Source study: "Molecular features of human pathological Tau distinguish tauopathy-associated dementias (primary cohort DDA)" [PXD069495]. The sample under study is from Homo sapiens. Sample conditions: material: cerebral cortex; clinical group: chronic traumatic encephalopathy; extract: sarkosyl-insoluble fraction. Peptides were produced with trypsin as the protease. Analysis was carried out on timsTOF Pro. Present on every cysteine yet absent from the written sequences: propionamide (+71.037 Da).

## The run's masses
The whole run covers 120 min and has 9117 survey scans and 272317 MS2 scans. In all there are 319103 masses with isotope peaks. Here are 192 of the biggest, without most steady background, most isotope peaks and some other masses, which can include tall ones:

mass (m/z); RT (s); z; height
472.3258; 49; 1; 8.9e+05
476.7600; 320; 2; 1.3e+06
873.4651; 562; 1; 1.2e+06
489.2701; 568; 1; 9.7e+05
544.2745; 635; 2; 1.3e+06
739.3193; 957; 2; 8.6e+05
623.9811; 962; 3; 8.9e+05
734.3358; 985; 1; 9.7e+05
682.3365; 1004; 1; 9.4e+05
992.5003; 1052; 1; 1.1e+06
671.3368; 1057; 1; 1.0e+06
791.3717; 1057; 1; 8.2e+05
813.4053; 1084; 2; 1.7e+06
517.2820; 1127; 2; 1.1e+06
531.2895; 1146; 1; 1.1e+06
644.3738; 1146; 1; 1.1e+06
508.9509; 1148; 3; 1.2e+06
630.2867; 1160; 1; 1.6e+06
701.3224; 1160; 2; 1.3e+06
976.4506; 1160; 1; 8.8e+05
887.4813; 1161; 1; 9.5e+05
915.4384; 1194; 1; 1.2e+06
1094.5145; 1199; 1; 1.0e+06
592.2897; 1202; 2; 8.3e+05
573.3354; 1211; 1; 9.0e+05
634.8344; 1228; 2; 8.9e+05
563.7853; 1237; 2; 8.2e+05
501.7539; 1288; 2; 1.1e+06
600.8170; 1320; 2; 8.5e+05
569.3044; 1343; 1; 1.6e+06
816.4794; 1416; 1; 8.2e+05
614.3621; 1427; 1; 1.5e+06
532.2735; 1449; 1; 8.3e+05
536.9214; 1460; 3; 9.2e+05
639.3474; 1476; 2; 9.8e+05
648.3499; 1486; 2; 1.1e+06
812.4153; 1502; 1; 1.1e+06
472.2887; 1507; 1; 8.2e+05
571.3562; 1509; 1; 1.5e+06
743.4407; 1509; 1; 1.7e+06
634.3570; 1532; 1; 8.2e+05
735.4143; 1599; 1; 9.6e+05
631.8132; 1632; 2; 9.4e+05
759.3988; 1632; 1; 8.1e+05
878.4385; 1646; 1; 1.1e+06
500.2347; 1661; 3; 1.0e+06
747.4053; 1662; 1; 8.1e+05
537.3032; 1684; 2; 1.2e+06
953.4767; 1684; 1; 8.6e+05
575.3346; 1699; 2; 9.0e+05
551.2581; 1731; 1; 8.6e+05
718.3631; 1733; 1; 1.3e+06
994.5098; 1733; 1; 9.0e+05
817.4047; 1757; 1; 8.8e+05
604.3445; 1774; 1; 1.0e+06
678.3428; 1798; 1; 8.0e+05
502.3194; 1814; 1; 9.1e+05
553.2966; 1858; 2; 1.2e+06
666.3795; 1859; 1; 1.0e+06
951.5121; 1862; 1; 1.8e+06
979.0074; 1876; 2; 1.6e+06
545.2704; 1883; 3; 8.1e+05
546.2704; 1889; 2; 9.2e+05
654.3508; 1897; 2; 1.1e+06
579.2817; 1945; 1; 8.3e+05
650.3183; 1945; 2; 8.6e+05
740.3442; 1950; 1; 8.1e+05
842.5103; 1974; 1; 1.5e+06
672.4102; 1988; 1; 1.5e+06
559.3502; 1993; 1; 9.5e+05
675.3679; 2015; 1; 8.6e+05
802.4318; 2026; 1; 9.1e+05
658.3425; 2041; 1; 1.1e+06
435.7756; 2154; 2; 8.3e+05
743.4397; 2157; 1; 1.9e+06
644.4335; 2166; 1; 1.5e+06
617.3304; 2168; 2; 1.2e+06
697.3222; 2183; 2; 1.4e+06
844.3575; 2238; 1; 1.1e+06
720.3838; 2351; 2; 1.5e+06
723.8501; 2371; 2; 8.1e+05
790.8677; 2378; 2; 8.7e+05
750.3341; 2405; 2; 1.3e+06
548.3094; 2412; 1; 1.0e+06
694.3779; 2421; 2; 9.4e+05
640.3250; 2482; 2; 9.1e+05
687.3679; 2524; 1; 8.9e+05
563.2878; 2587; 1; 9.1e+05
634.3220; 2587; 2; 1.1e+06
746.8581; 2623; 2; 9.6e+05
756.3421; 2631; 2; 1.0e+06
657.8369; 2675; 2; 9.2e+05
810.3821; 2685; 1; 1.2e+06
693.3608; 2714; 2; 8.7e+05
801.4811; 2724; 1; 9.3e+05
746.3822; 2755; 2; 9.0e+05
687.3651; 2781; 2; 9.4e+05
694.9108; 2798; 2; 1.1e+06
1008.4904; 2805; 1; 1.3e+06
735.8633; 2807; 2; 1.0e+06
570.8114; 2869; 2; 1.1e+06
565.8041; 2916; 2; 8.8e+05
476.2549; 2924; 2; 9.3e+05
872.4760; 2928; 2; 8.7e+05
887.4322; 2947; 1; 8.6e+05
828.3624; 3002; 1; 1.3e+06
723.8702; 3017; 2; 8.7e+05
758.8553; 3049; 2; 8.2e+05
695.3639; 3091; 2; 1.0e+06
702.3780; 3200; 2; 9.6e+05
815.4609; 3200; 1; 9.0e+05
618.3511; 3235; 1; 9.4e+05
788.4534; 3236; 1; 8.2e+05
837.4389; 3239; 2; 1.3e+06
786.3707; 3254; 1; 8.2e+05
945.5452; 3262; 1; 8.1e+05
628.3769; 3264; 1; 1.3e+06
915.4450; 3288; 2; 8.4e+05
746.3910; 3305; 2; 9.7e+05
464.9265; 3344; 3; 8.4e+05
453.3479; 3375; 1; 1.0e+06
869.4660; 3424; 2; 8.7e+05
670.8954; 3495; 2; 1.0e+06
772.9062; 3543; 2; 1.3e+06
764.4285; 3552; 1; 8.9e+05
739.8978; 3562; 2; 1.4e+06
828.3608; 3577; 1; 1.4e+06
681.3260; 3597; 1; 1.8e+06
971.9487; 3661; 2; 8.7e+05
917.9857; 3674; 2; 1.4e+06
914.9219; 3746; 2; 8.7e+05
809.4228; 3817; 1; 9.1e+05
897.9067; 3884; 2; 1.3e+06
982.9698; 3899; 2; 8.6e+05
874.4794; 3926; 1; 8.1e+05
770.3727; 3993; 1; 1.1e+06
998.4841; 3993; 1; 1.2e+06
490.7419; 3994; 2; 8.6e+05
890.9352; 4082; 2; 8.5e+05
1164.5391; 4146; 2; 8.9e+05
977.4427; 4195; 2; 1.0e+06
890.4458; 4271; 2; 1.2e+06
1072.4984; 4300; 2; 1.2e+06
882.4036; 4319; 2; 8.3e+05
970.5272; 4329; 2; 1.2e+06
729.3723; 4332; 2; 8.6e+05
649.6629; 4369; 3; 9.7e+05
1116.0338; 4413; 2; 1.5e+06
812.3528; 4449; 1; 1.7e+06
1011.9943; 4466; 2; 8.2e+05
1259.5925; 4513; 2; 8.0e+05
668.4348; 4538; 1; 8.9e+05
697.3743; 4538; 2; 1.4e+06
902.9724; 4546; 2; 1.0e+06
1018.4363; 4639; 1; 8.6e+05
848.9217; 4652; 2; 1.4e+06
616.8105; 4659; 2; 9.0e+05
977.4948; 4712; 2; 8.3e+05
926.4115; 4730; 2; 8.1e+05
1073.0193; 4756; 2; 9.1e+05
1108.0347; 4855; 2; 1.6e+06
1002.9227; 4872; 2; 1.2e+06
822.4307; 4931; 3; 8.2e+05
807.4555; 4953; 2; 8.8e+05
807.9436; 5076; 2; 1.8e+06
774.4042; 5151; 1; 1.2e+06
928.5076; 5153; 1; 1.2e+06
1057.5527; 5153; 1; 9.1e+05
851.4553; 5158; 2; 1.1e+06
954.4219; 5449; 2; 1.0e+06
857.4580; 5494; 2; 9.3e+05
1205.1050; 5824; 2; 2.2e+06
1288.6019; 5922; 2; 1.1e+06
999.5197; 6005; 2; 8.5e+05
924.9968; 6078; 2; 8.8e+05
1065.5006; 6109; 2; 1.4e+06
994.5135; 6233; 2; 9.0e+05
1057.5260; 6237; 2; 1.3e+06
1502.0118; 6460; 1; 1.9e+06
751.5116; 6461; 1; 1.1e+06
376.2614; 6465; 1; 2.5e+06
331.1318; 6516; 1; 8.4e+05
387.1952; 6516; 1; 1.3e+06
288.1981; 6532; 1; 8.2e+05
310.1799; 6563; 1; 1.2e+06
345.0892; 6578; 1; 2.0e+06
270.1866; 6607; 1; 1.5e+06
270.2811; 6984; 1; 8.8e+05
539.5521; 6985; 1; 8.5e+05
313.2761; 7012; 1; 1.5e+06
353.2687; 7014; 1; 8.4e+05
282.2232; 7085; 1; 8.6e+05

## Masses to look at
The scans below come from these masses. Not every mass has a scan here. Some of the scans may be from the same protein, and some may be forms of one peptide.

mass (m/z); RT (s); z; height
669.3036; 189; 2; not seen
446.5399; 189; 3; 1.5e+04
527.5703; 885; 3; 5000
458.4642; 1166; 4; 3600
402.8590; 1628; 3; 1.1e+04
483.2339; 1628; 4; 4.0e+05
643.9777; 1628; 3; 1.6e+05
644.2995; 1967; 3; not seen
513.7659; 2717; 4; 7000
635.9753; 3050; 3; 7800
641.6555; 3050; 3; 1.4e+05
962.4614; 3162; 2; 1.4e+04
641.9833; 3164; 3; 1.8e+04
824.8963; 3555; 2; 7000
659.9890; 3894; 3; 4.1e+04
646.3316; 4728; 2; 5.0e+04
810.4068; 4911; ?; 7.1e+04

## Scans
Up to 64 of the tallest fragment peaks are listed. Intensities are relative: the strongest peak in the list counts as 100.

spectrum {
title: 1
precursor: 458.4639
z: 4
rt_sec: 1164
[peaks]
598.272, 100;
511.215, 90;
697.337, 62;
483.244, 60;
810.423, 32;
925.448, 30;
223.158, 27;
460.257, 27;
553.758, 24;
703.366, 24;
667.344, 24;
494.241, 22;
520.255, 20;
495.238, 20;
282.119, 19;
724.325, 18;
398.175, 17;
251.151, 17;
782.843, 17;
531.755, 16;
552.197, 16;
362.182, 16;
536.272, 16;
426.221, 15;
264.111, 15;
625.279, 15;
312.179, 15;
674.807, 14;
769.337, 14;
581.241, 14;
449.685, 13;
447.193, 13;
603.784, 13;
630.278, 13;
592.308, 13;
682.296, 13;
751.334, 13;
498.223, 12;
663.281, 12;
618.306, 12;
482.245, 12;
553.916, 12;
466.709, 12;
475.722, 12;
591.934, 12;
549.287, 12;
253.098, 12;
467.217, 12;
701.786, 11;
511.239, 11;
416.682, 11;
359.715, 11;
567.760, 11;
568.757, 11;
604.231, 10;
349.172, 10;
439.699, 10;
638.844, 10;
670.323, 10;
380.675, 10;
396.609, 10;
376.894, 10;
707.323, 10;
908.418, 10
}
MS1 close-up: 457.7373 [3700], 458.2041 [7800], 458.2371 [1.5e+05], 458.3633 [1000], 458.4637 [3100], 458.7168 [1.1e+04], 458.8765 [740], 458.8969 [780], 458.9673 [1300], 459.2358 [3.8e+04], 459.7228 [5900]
Ion assignments: 312.179 y2+ +HR | 426.221 y3+ +N | 483.244 y4+ +G | 598.272 y5+ +D | 697.337 y6+ +V | 349.172 y6++ | 810.423 y7+ +I | 925.448 y8+ +D | 531.755 y9++ +H | 603.784 y11++ +GS | 251.151 b2+ +HL | 494.241 b4+ +EN | 625.279 b5+ +M | 682.296 b6+ +G | 769.337 b7+ +S | 511.215 b9++ +HD | 567.760 b10++ +I | 674.807 b12++ +VD | 581.241 y5-NH3+ | 908.418 y8-NH3+ | 362.182 b3-H2O+ | 751.334 b7-H2O+ | 223.158 a2+ | 264.111 internal GSH-H2O | 282.119 internal GSH
Top hit: HLENMGSHDIVDGNHR (firm, 99%)

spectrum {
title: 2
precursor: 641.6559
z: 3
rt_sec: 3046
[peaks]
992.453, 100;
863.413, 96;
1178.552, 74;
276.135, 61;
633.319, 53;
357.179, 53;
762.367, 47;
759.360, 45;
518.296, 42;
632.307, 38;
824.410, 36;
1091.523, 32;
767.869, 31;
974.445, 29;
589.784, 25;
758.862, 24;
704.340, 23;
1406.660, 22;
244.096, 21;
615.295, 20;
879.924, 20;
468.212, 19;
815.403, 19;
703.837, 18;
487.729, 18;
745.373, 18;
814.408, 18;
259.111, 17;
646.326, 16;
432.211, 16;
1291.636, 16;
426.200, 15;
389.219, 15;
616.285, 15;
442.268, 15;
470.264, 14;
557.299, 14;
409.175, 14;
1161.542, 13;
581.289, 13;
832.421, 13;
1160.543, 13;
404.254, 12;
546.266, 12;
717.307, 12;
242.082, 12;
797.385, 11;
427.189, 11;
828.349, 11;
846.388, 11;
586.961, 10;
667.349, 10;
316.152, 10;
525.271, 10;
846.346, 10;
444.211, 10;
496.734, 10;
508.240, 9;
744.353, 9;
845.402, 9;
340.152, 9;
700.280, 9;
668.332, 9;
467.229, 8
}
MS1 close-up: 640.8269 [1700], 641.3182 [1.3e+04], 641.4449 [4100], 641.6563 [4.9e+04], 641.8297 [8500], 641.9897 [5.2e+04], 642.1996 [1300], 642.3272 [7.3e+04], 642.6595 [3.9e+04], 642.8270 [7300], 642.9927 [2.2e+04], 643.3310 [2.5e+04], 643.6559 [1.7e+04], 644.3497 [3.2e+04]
Ion assignments: 404.254 y3+ +KEK | 518.296 y4+ +N | 633.319 y5+ +D | 762.367 y6+ +E | 863.413 y7+ +T | 432.211 y7++ | 992.453 y8+ +E | 496.734 y8++ | 1091.523 y9+ +V | 546.266 y9++ | 1178.552 y10+ +S | 589.784 y10++ | 1291.636 y11+ +I | 646.326 y11++ | 1406.660 y12+ +D | 703.837 y12++ | 767.869 y13++ +Q | 276.135 b2+ +FQ | 389.219 b3+ +I | 632.307 b5+ +QD | 832.421 b7+ +IS | 824.410 b14++ | 616.285 y5-NH3+ | 744.353 y6-H2O+ | 845.402 y7-H2O+ | 846.388 y7-NH3+ | 974.445 y8-H2O+ | 487.729 y8-H2O++ | 1160.543 y10-H2O+ | 1161.542 y10-NH3+ | 758.862 y13-H2O++ | 759.360 y13-NH3++ | 259.111 b2-NH3+ | 814.408 b7-H2O+ | 815.403 b7-NH3+ | 879.924 b15-H2O++ | 244.096 internal QD | 316.152 internal DIS | 357.179 internal IQD | 444.211 internal QDIS | 470.264 internal IQDI | 704.340 y12++ isotope
Top hit: FQIQDISVETEDNKEK (firm, 99%)

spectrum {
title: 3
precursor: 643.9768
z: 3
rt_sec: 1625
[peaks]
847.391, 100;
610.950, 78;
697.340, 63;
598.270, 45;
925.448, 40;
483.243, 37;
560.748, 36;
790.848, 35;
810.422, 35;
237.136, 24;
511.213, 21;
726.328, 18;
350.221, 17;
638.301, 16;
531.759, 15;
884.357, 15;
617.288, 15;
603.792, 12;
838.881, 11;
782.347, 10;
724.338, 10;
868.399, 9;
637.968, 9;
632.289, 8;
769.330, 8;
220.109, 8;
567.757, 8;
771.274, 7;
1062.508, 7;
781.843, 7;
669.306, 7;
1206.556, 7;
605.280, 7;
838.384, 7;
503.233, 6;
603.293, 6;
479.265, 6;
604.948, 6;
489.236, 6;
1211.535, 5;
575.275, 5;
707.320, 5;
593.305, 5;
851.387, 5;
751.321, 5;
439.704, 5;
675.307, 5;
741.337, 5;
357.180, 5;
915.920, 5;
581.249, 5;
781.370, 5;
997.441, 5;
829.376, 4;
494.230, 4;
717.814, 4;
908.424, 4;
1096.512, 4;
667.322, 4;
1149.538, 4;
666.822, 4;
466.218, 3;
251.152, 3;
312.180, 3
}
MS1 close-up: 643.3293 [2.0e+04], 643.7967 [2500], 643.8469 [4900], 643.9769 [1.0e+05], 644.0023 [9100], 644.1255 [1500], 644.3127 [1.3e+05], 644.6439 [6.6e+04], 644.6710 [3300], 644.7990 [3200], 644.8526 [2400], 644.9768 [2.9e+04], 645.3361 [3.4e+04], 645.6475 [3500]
Against scan 1, this peptide measures about 99.08 Da heavier. The peaks in common include that scan's y2+, y4+, y5+, y6+, y7+, y8+ and y9++. Moved by the same mass, divided by the ion's charge: that scan's b6+ to 781.370 (b7+ here), b9++ to 560.748 (b10++ here), b10++ to 617.288 (b11++ here).
Ion assignments: 312.180 y2+ +HR | 483.243 y4+ +GN | 598.270 y5+ +D | 697.340 y6+ +V | 810.422 y7+ +I | 925.448 y8+ +D | 1062.508 y9+ +H | 531.759 y9++ | 1149.538 y10+ +S | 575.275 y10++ | 1206.556 y11+ +G | 669.306 y12++ +M | 726.328 y13++ +N | 790.848 y14++ +E | 847.391 y15++ +L | 915.920 y16++ +H | 610.950 y16+++ | 237.136 b2+ +VH | 350.221 b3+ +L | 479.265 b4+ +E | 593.305 b5+ +N | 781.370 b7+ +MG | 868.399 b8+ +S | 503.233 b9++ +H | 560.748 b10++ +D | 617.288 b11++ +I | 666.822 b12++ +V | 466.218 y4-NH3+ | 581.249 y5-NH3+ | 908.424 y8-NH3+ | 717.814 y13-NH3++ | 781.843 y14-H2O++ | 838.384 y15-H2O++ | 838.881 y15-NH3++ | 707.320 b6-NH3+ | 494.230 b9-H2O++ | 637.968 precursor-H2O+++ | 638.301 precursor-NH3+++ | 251.152 internal HL | 357.180 internal LEN | 667.322 b12++ isotope | 782.347 y14-H2O++ isotope
Top hit: VHLENMGSHDIVDGNHR (firm, 99%)

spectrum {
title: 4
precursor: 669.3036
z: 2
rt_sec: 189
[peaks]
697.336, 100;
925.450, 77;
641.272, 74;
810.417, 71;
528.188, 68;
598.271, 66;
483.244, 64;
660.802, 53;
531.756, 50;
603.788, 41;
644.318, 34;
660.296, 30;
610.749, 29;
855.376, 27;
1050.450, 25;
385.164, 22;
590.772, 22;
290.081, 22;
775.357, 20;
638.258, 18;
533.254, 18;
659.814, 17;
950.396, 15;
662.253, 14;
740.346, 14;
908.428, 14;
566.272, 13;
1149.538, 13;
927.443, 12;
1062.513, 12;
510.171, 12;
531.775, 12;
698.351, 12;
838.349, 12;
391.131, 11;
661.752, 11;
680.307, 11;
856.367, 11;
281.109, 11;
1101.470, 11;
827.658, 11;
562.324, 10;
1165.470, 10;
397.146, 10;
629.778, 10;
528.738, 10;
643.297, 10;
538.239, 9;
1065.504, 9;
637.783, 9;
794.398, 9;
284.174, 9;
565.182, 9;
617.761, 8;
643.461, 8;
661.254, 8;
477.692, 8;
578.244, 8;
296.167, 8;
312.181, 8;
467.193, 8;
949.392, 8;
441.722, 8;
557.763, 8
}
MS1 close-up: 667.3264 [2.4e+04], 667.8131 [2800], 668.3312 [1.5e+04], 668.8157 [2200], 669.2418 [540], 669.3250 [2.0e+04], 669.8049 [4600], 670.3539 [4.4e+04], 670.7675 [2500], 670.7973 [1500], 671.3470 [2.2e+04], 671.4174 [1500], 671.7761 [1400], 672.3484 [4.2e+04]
Relative to scan 1, the neutral mass is about 493.23 Da lighter. The peaks in common include scan 1's y2+, y4+, y5+, y6+, y7+, y8+, y9++ and y11++.
Ion assignments: 312.181 y2+ +HR | 483.244 y4+ +GN | 598.271 y5+ +D | 697.336 y6+ +V | 810.417 y7+ +I | 925.450 y8+ +D | 1062.513 y9+ +H | 531.756 y9++ | 1149.538 y10+ +S | 603.788 y11++ +G | 528.188 b5+ | 641.272 b6+ +I | 740.346 b7+ +V | 855.376 b8+ +D | 680.307 y6-NH3+ | 908.428 y8-NH3+ | 566.272 y10-H2O++ | 510.171 b5-H2O+ | 660.296 precursor-H2O++ | 660.802 precursor-NH3++ | 397.146 internal GSHD
Top hit: MGSHDIVDGNHR (firm, 99%)

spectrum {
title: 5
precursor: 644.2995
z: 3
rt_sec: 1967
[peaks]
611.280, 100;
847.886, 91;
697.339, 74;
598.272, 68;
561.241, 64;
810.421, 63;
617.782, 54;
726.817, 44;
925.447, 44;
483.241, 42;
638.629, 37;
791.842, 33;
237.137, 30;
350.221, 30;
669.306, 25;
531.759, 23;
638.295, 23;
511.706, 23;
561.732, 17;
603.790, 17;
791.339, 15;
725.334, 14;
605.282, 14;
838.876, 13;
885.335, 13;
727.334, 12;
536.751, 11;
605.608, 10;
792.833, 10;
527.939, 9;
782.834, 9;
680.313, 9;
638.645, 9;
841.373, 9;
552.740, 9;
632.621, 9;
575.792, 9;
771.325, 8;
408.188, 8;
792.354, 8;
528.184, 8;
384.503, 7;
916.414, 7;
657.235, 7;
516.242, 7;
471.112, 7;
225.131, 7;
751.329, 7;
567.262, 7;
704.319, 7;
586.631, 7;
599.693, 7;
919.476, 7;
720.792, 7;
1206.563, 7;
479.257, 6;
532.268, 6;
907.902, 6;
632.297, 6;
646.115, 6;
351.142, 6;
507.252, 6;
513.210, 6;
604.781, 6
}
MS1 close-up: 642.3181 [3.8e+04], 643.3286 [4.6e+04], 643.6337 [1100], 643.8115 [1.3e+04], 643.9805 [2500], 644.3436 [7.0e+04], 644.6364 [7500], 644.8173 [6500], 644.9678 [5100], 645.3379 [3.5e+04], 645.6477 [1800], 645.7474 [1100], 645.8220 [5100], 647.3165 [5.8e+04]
Relative to scan 3, the neutral mass is about 0.97 Da heavier. Shared peaks include scan 3's y4+, y5+, y6+, y7+, y8+, y9++, y11+ and y12++. Shifted by that mass, divided by the ion's charge: scan 3's b10++ to 561.241, b11++ to 617.782, y13++ to 726.817, y14++ to 791.339, y15++ to 847.886.
Ion assignments: 483.241 y4+ | 598.272 y5+ +D | 697.339 y6+ +V | 810.421 y7+ +I | 925.447 y8+ +D | 531.759 y9++ +H | 1206.563 y11+ +GS | 603.790 y11++ | 669.306 y12++ +M | 726.817 y13++ +N(+0.98) | 791.339 y14++ +E | 847.886 y15++ +L | 916.414 y16++ +H | 611.280 y16+++ | 237.137 b2+ +VH | 350.221 b3+ +L | 479.257 b4+ +E | 725.334 b6+ +N(+0.98)M | 561.241 b10++ | 617.782 b11++ +I | 680.313 y6-NH3+ | 782.834 y14-NH3++ | 838.876 y15-H2O++ | 907.902 y16-NH3++ | 638.295 precursor-H2O+++ | 638.629 precursor-NH3+++
Top hit: VHLEN(+0.98)MGSHDIVDGNHR (firm, 99%)

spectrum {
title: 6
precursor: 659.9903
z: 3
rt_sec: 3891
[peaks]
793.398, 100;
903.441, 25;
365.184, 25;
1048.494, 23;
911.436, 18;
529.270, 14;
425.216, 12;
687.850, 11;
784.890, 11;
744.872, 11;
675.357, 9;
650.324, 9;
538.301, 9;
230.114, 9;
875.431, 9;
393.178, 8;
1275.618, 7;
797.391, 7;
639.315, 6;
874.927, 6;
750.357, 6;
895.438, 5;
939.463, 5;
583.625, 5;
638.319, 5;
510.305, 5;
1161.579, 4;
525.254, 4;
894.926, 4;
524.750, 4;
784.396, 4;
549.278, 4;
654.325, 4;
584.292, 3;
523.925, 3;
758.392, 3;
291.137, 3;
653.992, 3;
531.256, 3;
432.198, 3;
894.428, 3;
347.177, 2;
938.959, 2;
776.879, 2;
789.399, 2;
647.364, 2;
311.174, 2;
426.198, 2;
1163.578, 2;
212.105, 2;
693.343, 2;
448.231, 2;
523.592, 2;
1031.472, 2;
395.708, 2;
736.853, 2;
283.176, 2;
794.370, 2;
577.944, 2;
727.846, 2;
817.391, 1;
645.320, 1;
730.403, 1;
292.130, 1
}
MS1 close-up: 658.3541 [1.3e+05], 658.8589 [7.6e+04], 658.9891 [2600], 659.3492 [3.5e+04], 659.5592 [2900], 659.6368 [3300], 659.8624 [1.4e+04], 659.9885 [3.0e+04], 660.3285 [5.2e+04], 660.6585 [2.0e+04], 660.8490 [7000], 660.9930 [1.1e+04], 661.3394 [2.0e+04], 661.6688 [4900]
Ion assignments: 448.231 y3+ +SWR | 549.278 y4+ +T | 650.324 y5+ +T | 797.391 y6+ +F | 911.436 y7+ +N | 1048.494 y8+ +H | 524.750 y8++ | 1161.579 y9+ +I | 1275.618 y10+ +N | 638.319 y10++ | 687.850 y11++ +V | 744.872 y12++ +N | 793.398 y13++ +P | 874.927 y14++ +Y | 583.625 y14+++ | 903.441 y15++ +G | 938.959 y16++ +A | 230.114 b3+ +TAG | 393.178 b4+ +Y | 817.391 b8+ | 1031.472 y8-NH3+ | 784.396 y13-H2O++ | 784.890 y13-NH3++ | 894.926 y15-NH3++ | 212.105 b3-H2O+ | 365.184 a4+ | 653.992 precursor-H2O+++ | 292.130 internal AGY | 311.174 internal PNV | 425.216 internal PNVN | 538.301 internal PNVNI | 675.357 internal PNVNIH | 525.254 y8++ isotope | 654.325 precursor-H2O+++ isotope | 875.431 y14++ isotope | 939.463 y16++ isotope
Top hit: TAGYPNVNIHNFTTSWR (firm, 99%)

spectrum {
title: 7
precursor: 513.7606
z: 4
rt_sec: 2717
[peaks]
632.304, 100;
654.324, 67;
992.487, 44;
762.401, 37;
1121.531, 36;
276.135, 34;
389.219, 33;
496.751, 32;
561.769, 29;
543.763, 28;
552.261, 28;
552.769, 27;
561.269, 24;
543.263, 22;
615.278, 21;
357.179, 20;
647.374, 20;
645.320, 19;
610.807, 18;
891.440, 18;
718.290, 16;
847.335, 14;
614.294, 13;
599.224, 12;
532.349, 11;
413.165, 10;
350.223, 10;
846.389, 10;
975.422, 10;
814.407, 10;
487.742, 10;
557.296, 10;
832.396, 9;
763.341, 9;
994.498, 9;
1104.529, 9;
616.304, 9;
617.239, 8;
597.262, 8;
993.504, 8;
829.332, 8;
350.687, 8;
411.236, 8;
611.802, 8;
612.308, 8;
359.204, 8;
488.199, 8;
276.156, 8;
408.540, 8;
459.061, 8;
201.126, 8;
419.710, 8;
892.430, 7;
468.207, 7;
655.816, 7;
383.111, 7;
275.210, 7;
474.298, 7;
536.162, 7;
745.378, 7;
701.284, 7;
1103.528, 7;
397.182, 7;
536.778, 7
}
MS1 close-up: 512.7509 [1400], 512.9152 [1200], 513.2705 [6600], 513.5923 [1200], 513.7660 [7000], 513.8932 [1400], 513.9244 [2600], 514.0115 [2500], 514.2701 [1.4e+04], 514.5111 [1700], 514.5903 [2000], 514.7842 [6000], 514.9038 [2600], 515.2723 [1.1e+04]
Compared with scan 2, the neutral mass is about 129.07 Da heavier. Recurring here: that scan's b2+, b3+ and b5+. Shifted by that mass, divided by the ion's charge: that scan's y4+ to 647.374 (y5+ here), y5+ to 762.401 (y6+ here), y6+ to 891.440 (y7+ here), y7+ to 992.487 (y8+ here), y7++ to 496.751 (y8++ here).
Ion assignments: 275.210 y2+ +KK | 532.349 y4+ +KE | 647.374 y5+ +N(+0.98) | 762.401 y6+ +D | 891.440 y7+ +E | 992.487 y8+ +T | 496.751 y8++ | 1121.531 y9+ +E | 561.269 y9++ | 610.807 y10++ +V | 654.324 y11++ +S | 832.396 y14++ +QDI | 276.135 b2+ +FQ | 389.219 b3+ +I | 632.304 b5+ +QD | 745.378 b6+ +I | 487.742 y8-H2O++ | 1103.528 y9-H2O+ | 552.261 y9-H2O++ | 645.320 y11-H2O++ | 614.294 b5-H2O+ | 615.278 b5-NH3+ | 814.407 b7-H2O+ | 357.179 internal IQD | 488.199 internal EDN(+0.98)K | 561.769 y9++ isotope | 1104.529 y9-H2O+ isotope
Top hit: FQIQDISVETEDN(+0.98)KEKK (firm, 98%)

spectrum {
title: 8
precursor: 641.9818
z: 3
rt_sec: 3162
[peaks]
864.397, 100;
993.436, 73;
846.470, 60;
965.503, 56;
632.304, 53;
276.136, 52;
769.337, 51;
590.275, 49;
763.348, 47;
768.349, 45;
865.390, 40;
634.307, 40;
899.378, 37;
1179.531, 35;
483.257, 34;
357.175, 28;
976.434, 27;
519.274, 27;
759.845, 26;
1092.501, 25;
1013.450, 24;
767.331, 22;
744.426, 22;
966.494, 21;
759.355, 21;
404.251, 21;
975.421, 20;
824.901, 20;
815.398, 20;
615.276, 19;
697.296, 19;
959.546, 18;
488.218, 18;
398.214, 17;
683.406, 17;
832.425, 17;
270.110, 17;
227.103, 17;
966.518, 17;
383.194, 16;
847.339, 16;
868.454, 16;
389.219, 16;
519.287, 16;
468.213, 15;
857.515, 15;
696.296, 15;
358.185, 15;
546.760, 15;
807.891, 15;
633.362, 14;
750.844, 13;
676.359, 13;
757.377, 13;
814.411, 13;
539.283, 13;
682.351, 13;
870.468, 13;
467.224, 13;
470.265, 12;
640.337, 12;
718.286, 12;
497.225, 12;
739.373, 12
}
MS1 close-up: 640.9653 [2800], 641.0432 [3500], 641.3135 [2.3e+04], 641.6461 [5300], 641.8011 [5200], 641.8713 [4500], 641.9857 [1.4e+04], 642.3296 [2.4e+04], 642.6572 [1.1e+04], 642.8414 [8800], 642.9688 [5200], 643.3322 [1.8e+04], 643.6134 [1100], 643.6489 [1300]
Relative to scan 2, this peptide measures about 0.98 Da heavier. Shared peaks include that scan's b2+, b3+, b5+, b7+ and y3+. Shifted by that mass, divided by the ion's charge: that scan's b14++ to 824.901, y4+ to 519.274, y5+ to 634.307, y6+ to 763.348, y7+ to 864.397.
Ion assignments: 404.251 y3+ +KEK | 519.274 y4+ +N(+0.98) | 634.307 y5+ +D | 763.348 y6+ +E | 864.397 y7+ +T | 993.436 y8+ +E | 497.225 y8++ | 1092.501 y9+ +V | 546.760 y9++ | 1179.531 y10+ +S | 590.275 y10++ | 768.349 y13++ +QDI | 276.136 b2+ +FQ | 389.219 b3+ +I | 632.304 b5+ +QD | 832.425 b7+ +IS | 824.901 b14++ | 975.421 y8-H2O+ | 488.218 y8-H2O++ | 759.355 y13-H2O++ | 759.845 y13-NH3++ | 615.276 b5-NH3+ | 814.411 b7-H2O+ | 815.398 b7-NH3+ | 357.175 internal IQD | 470.265 internal IQDI
Top hit: FQIQDISVETEDN(+0.98)KEK (firm, 98%)

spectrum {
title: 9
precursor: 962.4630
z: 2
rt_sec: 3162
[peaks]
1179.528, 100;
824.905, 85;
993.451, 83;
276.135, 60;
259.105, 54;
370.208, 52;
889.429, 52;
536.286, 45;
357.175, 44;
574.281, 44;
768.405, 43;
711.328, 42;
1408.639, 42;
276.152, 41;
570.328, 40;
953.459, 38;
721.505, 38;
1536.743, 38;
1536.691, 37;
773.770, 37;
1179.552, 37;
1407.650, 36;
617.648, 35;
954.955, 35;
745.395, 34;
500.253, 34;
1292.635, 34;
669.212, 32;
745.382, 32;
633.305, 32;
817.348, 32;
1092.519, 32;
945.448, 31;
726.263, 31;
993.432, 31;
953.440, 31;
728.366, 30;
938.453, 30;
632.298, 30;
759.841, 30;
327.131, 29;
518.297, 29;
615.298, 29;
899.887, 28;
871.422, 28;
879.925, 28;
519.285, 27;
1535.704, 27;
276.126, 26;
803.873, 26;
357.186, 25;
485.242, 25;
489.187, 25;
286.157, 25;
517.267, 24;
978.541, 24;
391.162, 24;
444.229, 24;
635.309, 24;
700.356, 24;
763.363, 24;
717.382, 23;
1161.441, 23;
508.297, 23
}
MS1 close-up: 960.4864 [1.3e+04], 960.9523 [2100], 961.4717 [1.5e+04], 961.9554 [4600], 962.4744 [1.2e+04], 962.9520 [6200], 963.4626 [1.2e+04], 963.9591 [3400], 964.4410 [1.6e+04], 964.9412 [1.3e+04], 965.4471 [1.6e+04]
The same neutral mass as scan 8, in a different charge state and at about the same time. Recurring here: that scan's b2+, b5+, y4+, y8+, y9+ and y10+.
Ion assignments: 276.152 y2+ +EK | 519.285 y4+ +N(+0.98)K | 993.432 y8+ | 1092.519 y9+ +V | 1179.528 y10+ +S | 1292.635 y11+ +I | 1407.650 y12+ +D | 1535.704 y13+ +Q | 824.905 y14++ +I | 276.135 b2+ +FQ | 517.267 b4+ +IQ | 632.298 b5+ +D | 745.382 b6+ +I | 759.841 y13-NH3++ | 879.925 y15-H2O++ | 259.105 b2-NH3+ | 500.253 b4-NH3+ | 728.366 b6-NH3+ | 953.459 precursor-H2O++ | 357.175 internal IQD | 370.208 internal QIQ
Top hit: FQIQDISVETEDN(+0.98)KEK (fair, 65%)

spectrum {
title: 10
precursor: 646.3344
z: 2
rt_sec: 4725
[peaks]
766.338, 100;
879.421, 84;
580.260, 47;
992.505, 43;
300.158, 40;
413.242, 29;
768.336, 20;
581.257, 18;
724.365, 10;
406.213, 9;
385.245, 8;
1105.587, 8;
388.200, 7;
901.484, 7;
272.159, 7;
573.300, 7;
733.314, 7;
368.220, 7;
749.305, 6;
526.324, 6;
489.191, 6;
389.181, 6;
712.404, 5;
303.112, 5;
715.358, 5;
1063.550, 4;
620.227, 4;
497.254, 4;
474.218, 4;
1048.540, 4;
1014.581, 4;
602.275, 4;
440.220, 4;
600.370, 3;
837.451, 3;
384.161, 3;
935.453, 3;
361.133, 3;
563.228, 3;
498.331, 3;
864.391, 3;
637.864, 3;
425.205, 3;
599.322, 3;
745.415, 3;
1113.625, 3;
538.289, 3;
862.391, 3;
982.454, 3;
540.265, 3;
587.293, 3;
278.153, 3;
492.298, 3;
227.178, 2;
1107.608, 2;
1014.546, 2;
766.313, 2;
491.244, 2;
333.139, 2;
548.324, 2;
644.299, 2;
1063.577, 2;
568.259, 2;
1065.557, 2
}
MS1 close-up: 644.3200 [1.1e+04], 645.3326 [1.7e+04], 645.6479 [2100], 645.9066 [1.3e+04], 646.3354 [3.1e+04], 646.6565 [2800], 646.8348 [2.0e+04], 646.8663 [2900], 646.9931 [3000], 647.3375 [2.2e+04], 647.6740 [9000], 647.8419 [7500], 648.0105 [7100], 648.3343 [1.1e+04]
Ion assignments: 278.153 y2+ +MK | 406.213 y3+ +Q | 580.260 y4+ +C | 766.338 y5+ +W | 879.421 y6+ +L | 440.220 y6++ | 992.505 y7+ +L | 1105.587 y8+ +L | 300.158 b3+ +DAL | 413.242 b4+ +L | 526.324 b5+ +L | 712.404 b6+ +W | 388.200 y3-H2O+ | 389.181 y3-NH3+ | 563.228 y4-NH3+ | 749.305 y5-NH3+ | 862.391 y6-NH3+ | 272.159 a3+ | 385.245 a4+ | 498.331 a5+ | 303.112 internal CQ | 333.139 internal WC-CO | 361.133 internal WC | 474.218 internal LWC | 489.191 internal WCQ | 602.275 internal LWCQ
Top hit: DALLLWCQMK (firm, 99%)

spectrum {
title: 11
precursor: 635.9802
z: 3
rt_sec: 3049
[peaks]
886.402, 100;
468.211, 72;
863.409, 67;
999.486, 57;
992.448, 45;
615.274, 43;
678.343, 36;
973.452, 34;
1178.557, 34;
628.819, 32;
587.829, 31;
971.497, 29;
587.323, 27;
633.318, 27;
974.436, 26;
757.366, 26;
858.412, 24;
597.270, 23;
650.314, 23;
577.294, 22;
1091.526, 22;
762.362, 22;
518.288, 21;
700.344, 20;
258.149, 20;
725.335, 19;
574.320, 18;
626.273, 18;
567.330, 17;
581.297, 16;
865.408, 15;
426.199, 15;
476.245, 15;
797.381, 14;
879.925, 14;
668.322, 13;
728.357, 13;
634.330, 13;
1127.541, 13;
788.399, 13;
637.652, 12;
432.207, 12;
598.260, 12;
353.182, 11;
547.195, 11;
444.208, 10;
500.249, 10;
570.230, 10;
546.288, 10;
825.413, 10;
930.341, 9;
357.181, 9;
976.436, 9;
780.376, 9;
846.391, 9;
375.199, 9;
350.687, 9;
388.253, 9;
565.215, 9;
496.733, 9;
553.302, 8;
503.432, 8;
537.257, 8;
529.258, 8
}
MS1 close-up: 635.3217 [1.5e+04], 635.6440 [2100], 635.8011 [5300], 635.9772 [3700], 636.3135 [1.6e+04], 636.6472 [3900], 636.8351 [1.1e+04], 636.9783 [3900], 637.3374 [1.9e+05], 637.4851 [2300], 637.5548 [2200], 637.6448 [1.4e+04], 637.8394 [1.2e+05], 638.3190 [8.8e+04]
Ion assignments: 518.288 y4+ | 633.318 y5+ +D | 762.362 y6+ +E | 863.409 y7+ +T | 432.207 y7++ | 992.448 y8+ +E | 496.733 y8++ | 1091.526 y9+ +V | 1178.557 y10+ +S | 879.925 y15++ | 500.249 b4+ | 615.274 b5+ +D | 728.357 b6+ +I | 258.149 y2-H2O+ | 846.391 y7-NH3+ | 974.436 y8-H2O+ | 537.257 y9-H2O++ | 597.270 b5-H2O+ | 598.260 b5-NH3+ | 797.381 b7-H2O+ | 1127.541 b10-NH3+ | 353.182 internal QIQ(-17.03) | 468.211 internal QIQ(-17.03)D
Top hit: FQIQ(-17.03)DISVETEDNKEK (speculative, 35%); alternatively FQ(-17.03)IQDISVETEDNKEK (speculative, 35%)
The peaks do not settle the modification site.

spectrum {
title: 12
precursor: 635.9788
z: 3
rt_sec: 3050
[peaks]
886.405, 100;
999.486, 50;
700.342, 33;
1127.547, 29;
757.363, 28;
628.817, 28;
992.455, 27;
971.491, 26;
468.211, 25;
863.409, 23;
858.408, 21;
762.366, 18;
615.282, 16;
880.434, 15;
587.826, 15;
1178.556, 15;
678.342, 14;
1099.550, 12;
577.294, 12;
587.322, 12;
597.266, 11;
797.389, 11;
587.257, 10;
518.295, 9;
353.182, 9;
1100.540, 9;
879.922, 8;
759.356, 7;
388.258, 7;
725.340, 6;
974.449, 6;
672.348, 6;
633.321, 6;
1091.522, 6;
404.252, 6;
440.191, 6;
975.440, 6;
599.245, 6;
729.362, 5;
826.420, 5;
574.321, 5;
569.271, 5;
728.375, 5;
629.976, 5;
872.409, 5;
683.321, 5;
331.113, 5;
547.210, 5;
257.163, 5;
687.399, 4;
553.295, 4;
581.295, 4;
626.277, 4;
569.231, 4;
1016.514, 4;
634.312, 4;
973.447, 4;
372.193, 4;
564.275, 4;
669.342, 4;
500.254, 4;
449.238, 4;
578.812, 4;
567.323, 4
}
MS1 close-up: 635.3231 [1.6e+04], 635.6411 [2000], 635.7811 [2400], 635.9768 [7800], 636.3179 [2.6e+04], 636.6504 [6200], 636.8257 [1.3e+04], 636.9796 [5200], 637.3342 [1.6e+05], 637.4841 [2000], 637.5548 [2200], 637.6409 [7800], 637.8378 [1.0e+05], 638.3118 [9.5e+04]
Ion assignments: 404.252 y3+ +KEK | 518.295 y4+ +N | 633.321 y5+ +D | 762.366 y6+ +E | 863.409 y7+ +T | 992.455 y8+ +E | 1091.522 y9+ +V | 1178.556 y10+ +S | 759.356 y13++ +Q(-17.03)DI | 879.922 y15++ +QI | 500.254 b4+ | 615.282 b5+ +D | 974.449 y8-H2O+ | 975.440 y8-NH3+ | 372.193 b3-NH3+ | 597.266 b5-H2O+ | 797.389 b7-H2O+ | 629.976 precursor-H2O+++ | 353.182 internal QIQ(-17.03) | 468.211 internal QIQ(-17.03)D
Top hit: FQIQ(-17.03)DISVETEDNKEK (tentative, 50%); alternatively FQ(-17.03)IQDISVETEDNKEK (speculative, 25%)
The peaks do not settle the modification site.

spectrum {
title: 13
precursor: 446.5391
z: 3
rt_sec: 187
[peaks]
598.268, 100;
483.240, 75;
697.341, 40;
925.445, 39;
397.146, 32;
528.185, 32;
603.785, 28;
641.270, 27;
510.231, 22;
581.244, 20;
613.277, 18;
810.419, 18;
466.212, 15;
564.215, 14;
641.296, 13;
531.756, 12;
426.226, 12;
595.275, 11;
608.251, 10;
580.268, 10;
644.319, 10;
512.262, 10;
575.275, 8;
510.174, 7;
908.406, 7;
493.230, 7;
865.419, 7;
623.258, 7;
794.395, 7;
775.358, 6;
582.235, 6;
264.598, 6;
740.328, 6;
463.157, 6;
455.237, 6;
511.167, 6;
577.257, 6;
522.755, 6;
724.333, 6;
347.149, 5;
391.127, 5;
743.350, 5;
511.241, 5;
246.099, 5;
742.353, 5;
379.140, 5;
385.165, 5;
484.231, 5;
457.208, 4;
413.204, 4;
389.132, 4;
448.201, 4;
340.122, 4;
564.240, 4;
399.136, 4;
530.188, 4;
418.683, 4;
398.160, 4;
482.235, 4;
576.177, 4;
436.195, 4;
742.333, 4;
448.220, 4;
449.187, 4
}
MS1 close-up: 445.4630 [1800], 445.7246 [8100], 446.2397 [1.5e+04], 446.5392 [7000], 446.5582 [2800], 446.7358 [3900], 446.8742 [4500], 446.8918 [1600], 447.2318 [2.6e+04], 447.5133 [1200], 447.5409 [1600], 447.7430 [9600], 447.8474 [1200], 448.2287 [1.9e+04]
Same neutral mass as scan 4, at another charge and at about the same time. The peaks in common include scan 4's b7+, y4+, y5+, y6+, y7+, y8+, y9++ and y11++.
Ion assignments: 426.226 y3+ +NHR | 483.240 y4+ +G | 598.268 y5+ +D | 697.341 y6+ +V | 810.419 y7+ +I | 925.445 y8+ +D | 531.756 y9++ +H | 575.275 y10++ +S | 603.785 y11++ +G | 528.185 b5+ | 264.598 b5++ | 641.270 b6+ +I | 740.328 b7+ +V | 466.212 y4-NH3+ | 581.244 y5-NH3+ | 908.406 y8-NH3+ | 522.755 y9-H2O++ | 595.275 y11-NH3++ | 510.174 b5-H2O+ | 623.258 b6-H2O+ | 613.277 a6+ | 340.122 internal SHD | 397.146 internal GSHD
Top hit: MGSHDIVDGNHR (firm, 99%)

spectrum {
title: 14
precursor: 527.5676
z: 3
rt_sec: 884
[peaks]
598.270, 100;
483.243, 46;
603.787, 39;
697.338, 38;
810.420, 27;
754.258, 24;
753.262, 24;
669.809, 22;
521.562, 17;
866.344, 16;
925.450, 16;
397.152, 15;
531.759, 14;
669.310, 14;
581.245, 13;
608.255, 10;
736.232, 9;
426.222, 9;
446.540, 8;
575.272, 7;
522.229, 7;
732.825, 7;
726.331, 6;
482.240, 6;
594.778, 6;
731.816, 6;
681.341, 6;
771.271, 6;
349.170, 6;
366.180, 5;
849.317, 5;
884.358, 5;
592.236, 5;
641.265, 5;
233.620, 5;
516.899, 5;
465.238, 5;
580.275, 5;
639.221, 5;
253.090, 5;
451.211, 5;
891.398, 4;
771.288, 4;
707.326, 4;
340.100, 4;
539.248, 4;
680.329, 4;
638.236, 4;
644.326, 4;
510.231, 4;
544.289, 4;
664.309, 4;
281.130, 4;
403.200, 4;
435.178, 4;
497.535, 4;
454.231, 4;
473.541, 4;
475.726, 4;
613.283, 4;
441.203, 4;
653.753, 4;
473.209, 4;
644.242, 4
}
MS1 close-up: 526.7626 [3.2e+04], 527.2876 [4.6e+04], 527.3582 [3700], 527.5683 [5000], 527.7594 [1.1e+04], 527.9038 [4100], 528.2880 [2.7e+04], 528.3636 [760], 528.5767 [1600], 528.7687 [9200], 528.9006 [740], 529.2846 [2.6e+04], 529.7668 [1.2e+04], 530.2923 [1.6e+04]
Against scan 13, the neutral mass is about 243.09 Da heavier. Recurring here: scan 13's y4+, y5+, y6+, y7+, y8+, y9++, y10++ and y11++. Shifted by that mass: scan 13's b5+ to 771.271 (b7+ here), b6+ to 884.358 (b8+ here).
Ion assignments: 426.222 y3+ +NHR | 483.243 y4+ +G | 598.270 y5+ +D | 697.338 y6+ +V | 349.170 y6++ | 810.420 y7+ +I | 925.450 y8+ +D | 531.759 y9++ +H | 575.272 y10++ +S | 603.787 y11++ +G | 669.310 y12++ +M | 446.540 y12+++ | 726.331 y13++ +N | 771.271 b7+ | 884.358 b8+ +I | 581.245 y5-NH3+ | 454.231 y8-H2O++ | 594.778 y11-H2O++ | 638.236 b6-H2O+ | 639.221 b6-NH3+ | 753.262 b7-H2O+ | 754.258 b7-NH3+ | 866.344 b8-H2O+ | 521.562 precursor-H2O+++ | 366.180 internal HDI | 669.809 y12++ isotope
Top hit: ENMGSHDIVDGNHR (firm, 99%)

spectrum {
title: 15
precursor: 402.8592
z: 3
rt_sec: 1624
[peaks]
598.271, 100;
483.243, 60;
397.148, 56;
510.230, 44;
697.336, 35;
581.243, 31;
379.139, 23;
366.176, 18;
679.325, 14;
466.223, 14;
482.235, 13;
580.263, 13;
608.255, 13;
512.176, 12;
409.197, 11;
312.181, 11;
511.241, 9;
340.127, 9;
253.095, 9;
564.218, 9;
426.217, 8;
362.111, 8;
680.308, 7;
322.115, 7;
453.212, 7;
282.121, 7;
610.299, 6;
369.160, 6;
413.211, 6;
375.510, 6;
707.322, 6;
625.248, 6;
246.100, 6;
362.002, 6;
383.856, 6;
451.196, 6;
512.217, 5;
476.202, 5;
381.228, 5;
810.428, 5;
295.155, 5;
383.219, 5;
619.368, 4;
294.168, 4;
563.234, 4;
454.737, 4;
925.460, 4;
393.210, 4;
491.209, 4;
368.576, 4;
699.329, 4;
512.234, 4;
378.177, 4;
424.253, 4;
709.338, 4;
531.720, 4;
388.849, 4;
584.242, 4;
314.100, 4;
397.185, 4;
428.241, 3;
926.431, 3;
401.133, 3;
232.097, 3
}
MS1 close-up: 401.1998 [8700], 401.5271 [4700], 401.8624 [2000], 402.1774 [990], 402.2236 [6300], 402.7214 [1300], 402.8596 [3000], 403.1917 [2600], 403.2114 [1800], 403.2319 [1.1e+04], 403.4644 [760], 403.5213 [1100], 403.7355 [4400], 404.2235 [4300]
Relative to scan 4, this peptide measures about 131.04 Da lighter. The peaks in common include that scan's y2+, y4+, y5+, y6+, y7+ and y8+. Moved by the same mass: scan 4's b5+ to 397.148 (b4+ here), b6+ to 510.230 (b5+ here).
Ion assignments: 312.181 y2+ +HR | 426.217 y3+ +N | 483.243 y4+ +G | 598.271 y5+ +D | 697.336 y6+ +V | 810.428 y7+ +I | 925.460 y8+ +D | 282.121 b3+ +GSH | 397.148 b4+ +D | 510.230 b5+ +I | 294.168 y2-H2O+ | 295.155 y2-NH3+ | 409.197 y3-NH3+ | 466.223 y4-NH3+ | 580.263 y5-H2O+ | 581.243 y5-NH3+ | 679.325 y6-H2O+ | 680.308 y6-NH3+ | 379.139 b4-H2O+ | 482.235 a5+ | 397.185 precursor-NH3+++ | 253.095 internal HD | 322.115 internal SHD-H2O | 340.127 internal SHD | 366.176 internal HDI | 453.212 internal SHDI
Top hit: GSHDIVDGNHR (firm, 99%)

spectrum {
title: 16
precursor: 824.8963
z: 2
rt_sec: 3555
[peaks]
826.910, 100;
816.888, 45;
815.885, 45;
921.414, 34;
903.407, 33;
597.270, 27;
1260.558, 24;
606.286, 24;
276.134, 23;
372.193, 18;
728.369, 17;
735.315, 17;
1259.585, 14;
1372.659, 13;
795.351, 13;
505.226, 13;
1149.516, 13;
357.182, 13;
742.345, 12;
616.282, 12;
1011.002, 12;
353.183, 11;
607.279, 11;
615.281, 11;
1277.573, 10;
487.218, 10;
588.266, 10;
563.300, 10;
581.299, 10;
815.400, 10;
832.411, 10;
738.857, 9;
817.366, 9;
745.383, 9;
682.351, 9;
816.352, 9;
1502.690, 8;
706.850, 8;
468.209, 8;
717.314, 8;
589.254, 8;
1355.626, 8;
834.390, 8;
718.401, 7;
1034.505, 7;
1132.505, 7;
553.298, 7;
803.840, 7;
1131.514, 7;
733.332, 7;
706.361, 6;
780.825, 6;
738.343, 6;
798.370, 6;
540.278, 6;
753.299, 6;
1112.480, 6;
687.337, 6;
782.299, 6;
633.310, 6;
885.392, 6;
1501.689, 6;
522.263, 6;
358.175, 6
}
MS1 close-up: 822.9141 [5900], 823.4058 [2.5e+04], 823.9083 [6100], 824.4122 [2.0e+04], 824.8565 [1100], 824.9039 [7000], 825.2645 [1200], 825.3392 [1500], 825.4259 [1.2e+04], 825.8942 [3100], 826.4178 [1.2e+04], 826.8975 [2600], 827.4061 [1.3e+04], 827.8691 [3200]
Ion assignments: 505.226 y4+ | 735.315 y6+ +ET | 834.390 y7+ +V | 921.414 y8+ +S | 1034.505 y9+ +I | 1149.516 y10+ +D | 1277.573 y11+ +Q | 1501.689 y13+ +Q(-17.03)I | 372.193 b3+ +FQ(-17.03)I | 615.281 b5+ +QD | 728.369 b6+ +I | 815.400 b7+ +S | 1502.690 b13+ | 358.175 y3-H2O+ | 487.218 y4-H2O+ | 588.266 y5-H2O+ | 589.254 y5-NH3+ | 717.314 y6-H2O+ | 817.366 y7-NH3+ | 903.407 y8-H2O+ | 1131.514 y10-H2O+ | 1132.505 y10-NH3+ | 1259.585 y11-H2O+ | 1260.558 y11-NH3+ | 1372.659 y12-H2O+ | 687.337 y12-NH3++ | 742.345 y13-H2O++ | 597.270 b5-H2O+ | 798.370 b7-NH3+ | 815.885 precursor-H2O++ | 353.183 internal Q(-17.03)IQ | 468.209 internal Q(-17.03)IQD
Top hit: FQ(-17.03)IQDISVETEDNK (speculative, 30%); alternatively FQIQ(-17.03)DISVETEDNK (speculative, 10%)
The peaks do not settle the modification site.

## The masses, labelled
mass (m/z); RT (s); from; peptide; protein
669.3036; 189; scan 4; MGSHDIVDGNHR; SPTBN1 (or a close relative)
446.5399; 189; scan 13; MGSHDIVDGNHR; SPTBN1 (or a close relative)
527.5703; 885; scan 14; ENMGSHDIVDGNHR; SPTBN1 (or a close relative)
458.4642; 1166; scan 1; HLENMGSHDIVDGNHR; SPTBN1 (or a close relative)
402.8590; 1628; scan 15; GSHDIVDGNHR; SPTBN1 (or a close relative)
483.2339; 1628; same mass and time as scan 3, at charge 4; VHLENMGSHDIVDGNHR; SPTBN1 (or a close relative)
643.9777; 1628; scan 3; VHLENMGSHDIVDGNHR; SPTBN1 (or a close relative)
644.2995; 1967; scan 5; VHLEN(+0.98)MGSHDIVDGNHR; SPTBN1 (or a close relative)
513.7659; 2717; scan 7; FQIQDISVETEDN(+0.98)KEKK; SPTBN1 (or a close relative)
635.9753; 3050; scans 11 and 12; FQIQ(-17.03)DISVETEDNKEK (only a guess); SPTBN1 (or a close relative), if the peptide is right
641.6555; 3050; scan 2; FQIQDISVETEDNKEK; SPTBN1 (or a close relative)
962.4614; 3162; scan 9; FQIQDISVETEDN(+0.98)KEK (uncertain); SPTBN1 (or a close relative), if the peptide is right
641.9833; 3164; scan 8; FQIQDISVETEDN(+0.98)KEK; SPTBN1 (or a close relative)
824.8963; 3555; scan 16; FQ(-17.03)IQDISVETEDNK (only a guess); SPTBN1 (or a close relative), if the peptide is right
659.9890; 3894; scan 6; TAGYPNVNIHNFTTSWR; SPTBN1
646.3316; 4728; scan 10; DALLLWCQMK; SPTBN1 (or a close relative)
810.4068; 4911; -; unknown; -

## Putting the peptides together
- Scans 1, 2, 3, 4, 5, 6, 7, 8, 10, 13, 14 and 15: 9 peptides of Spectrin beta chain, non-erythrocytic 1 (SPTBN1, Q01082). These scans cover residues 128-144, 157-173 and 177-203 of its 2364 residues. 8 of the peptides could also come from a close relative. Scans 9, 11, 12 and 16 may belong here too.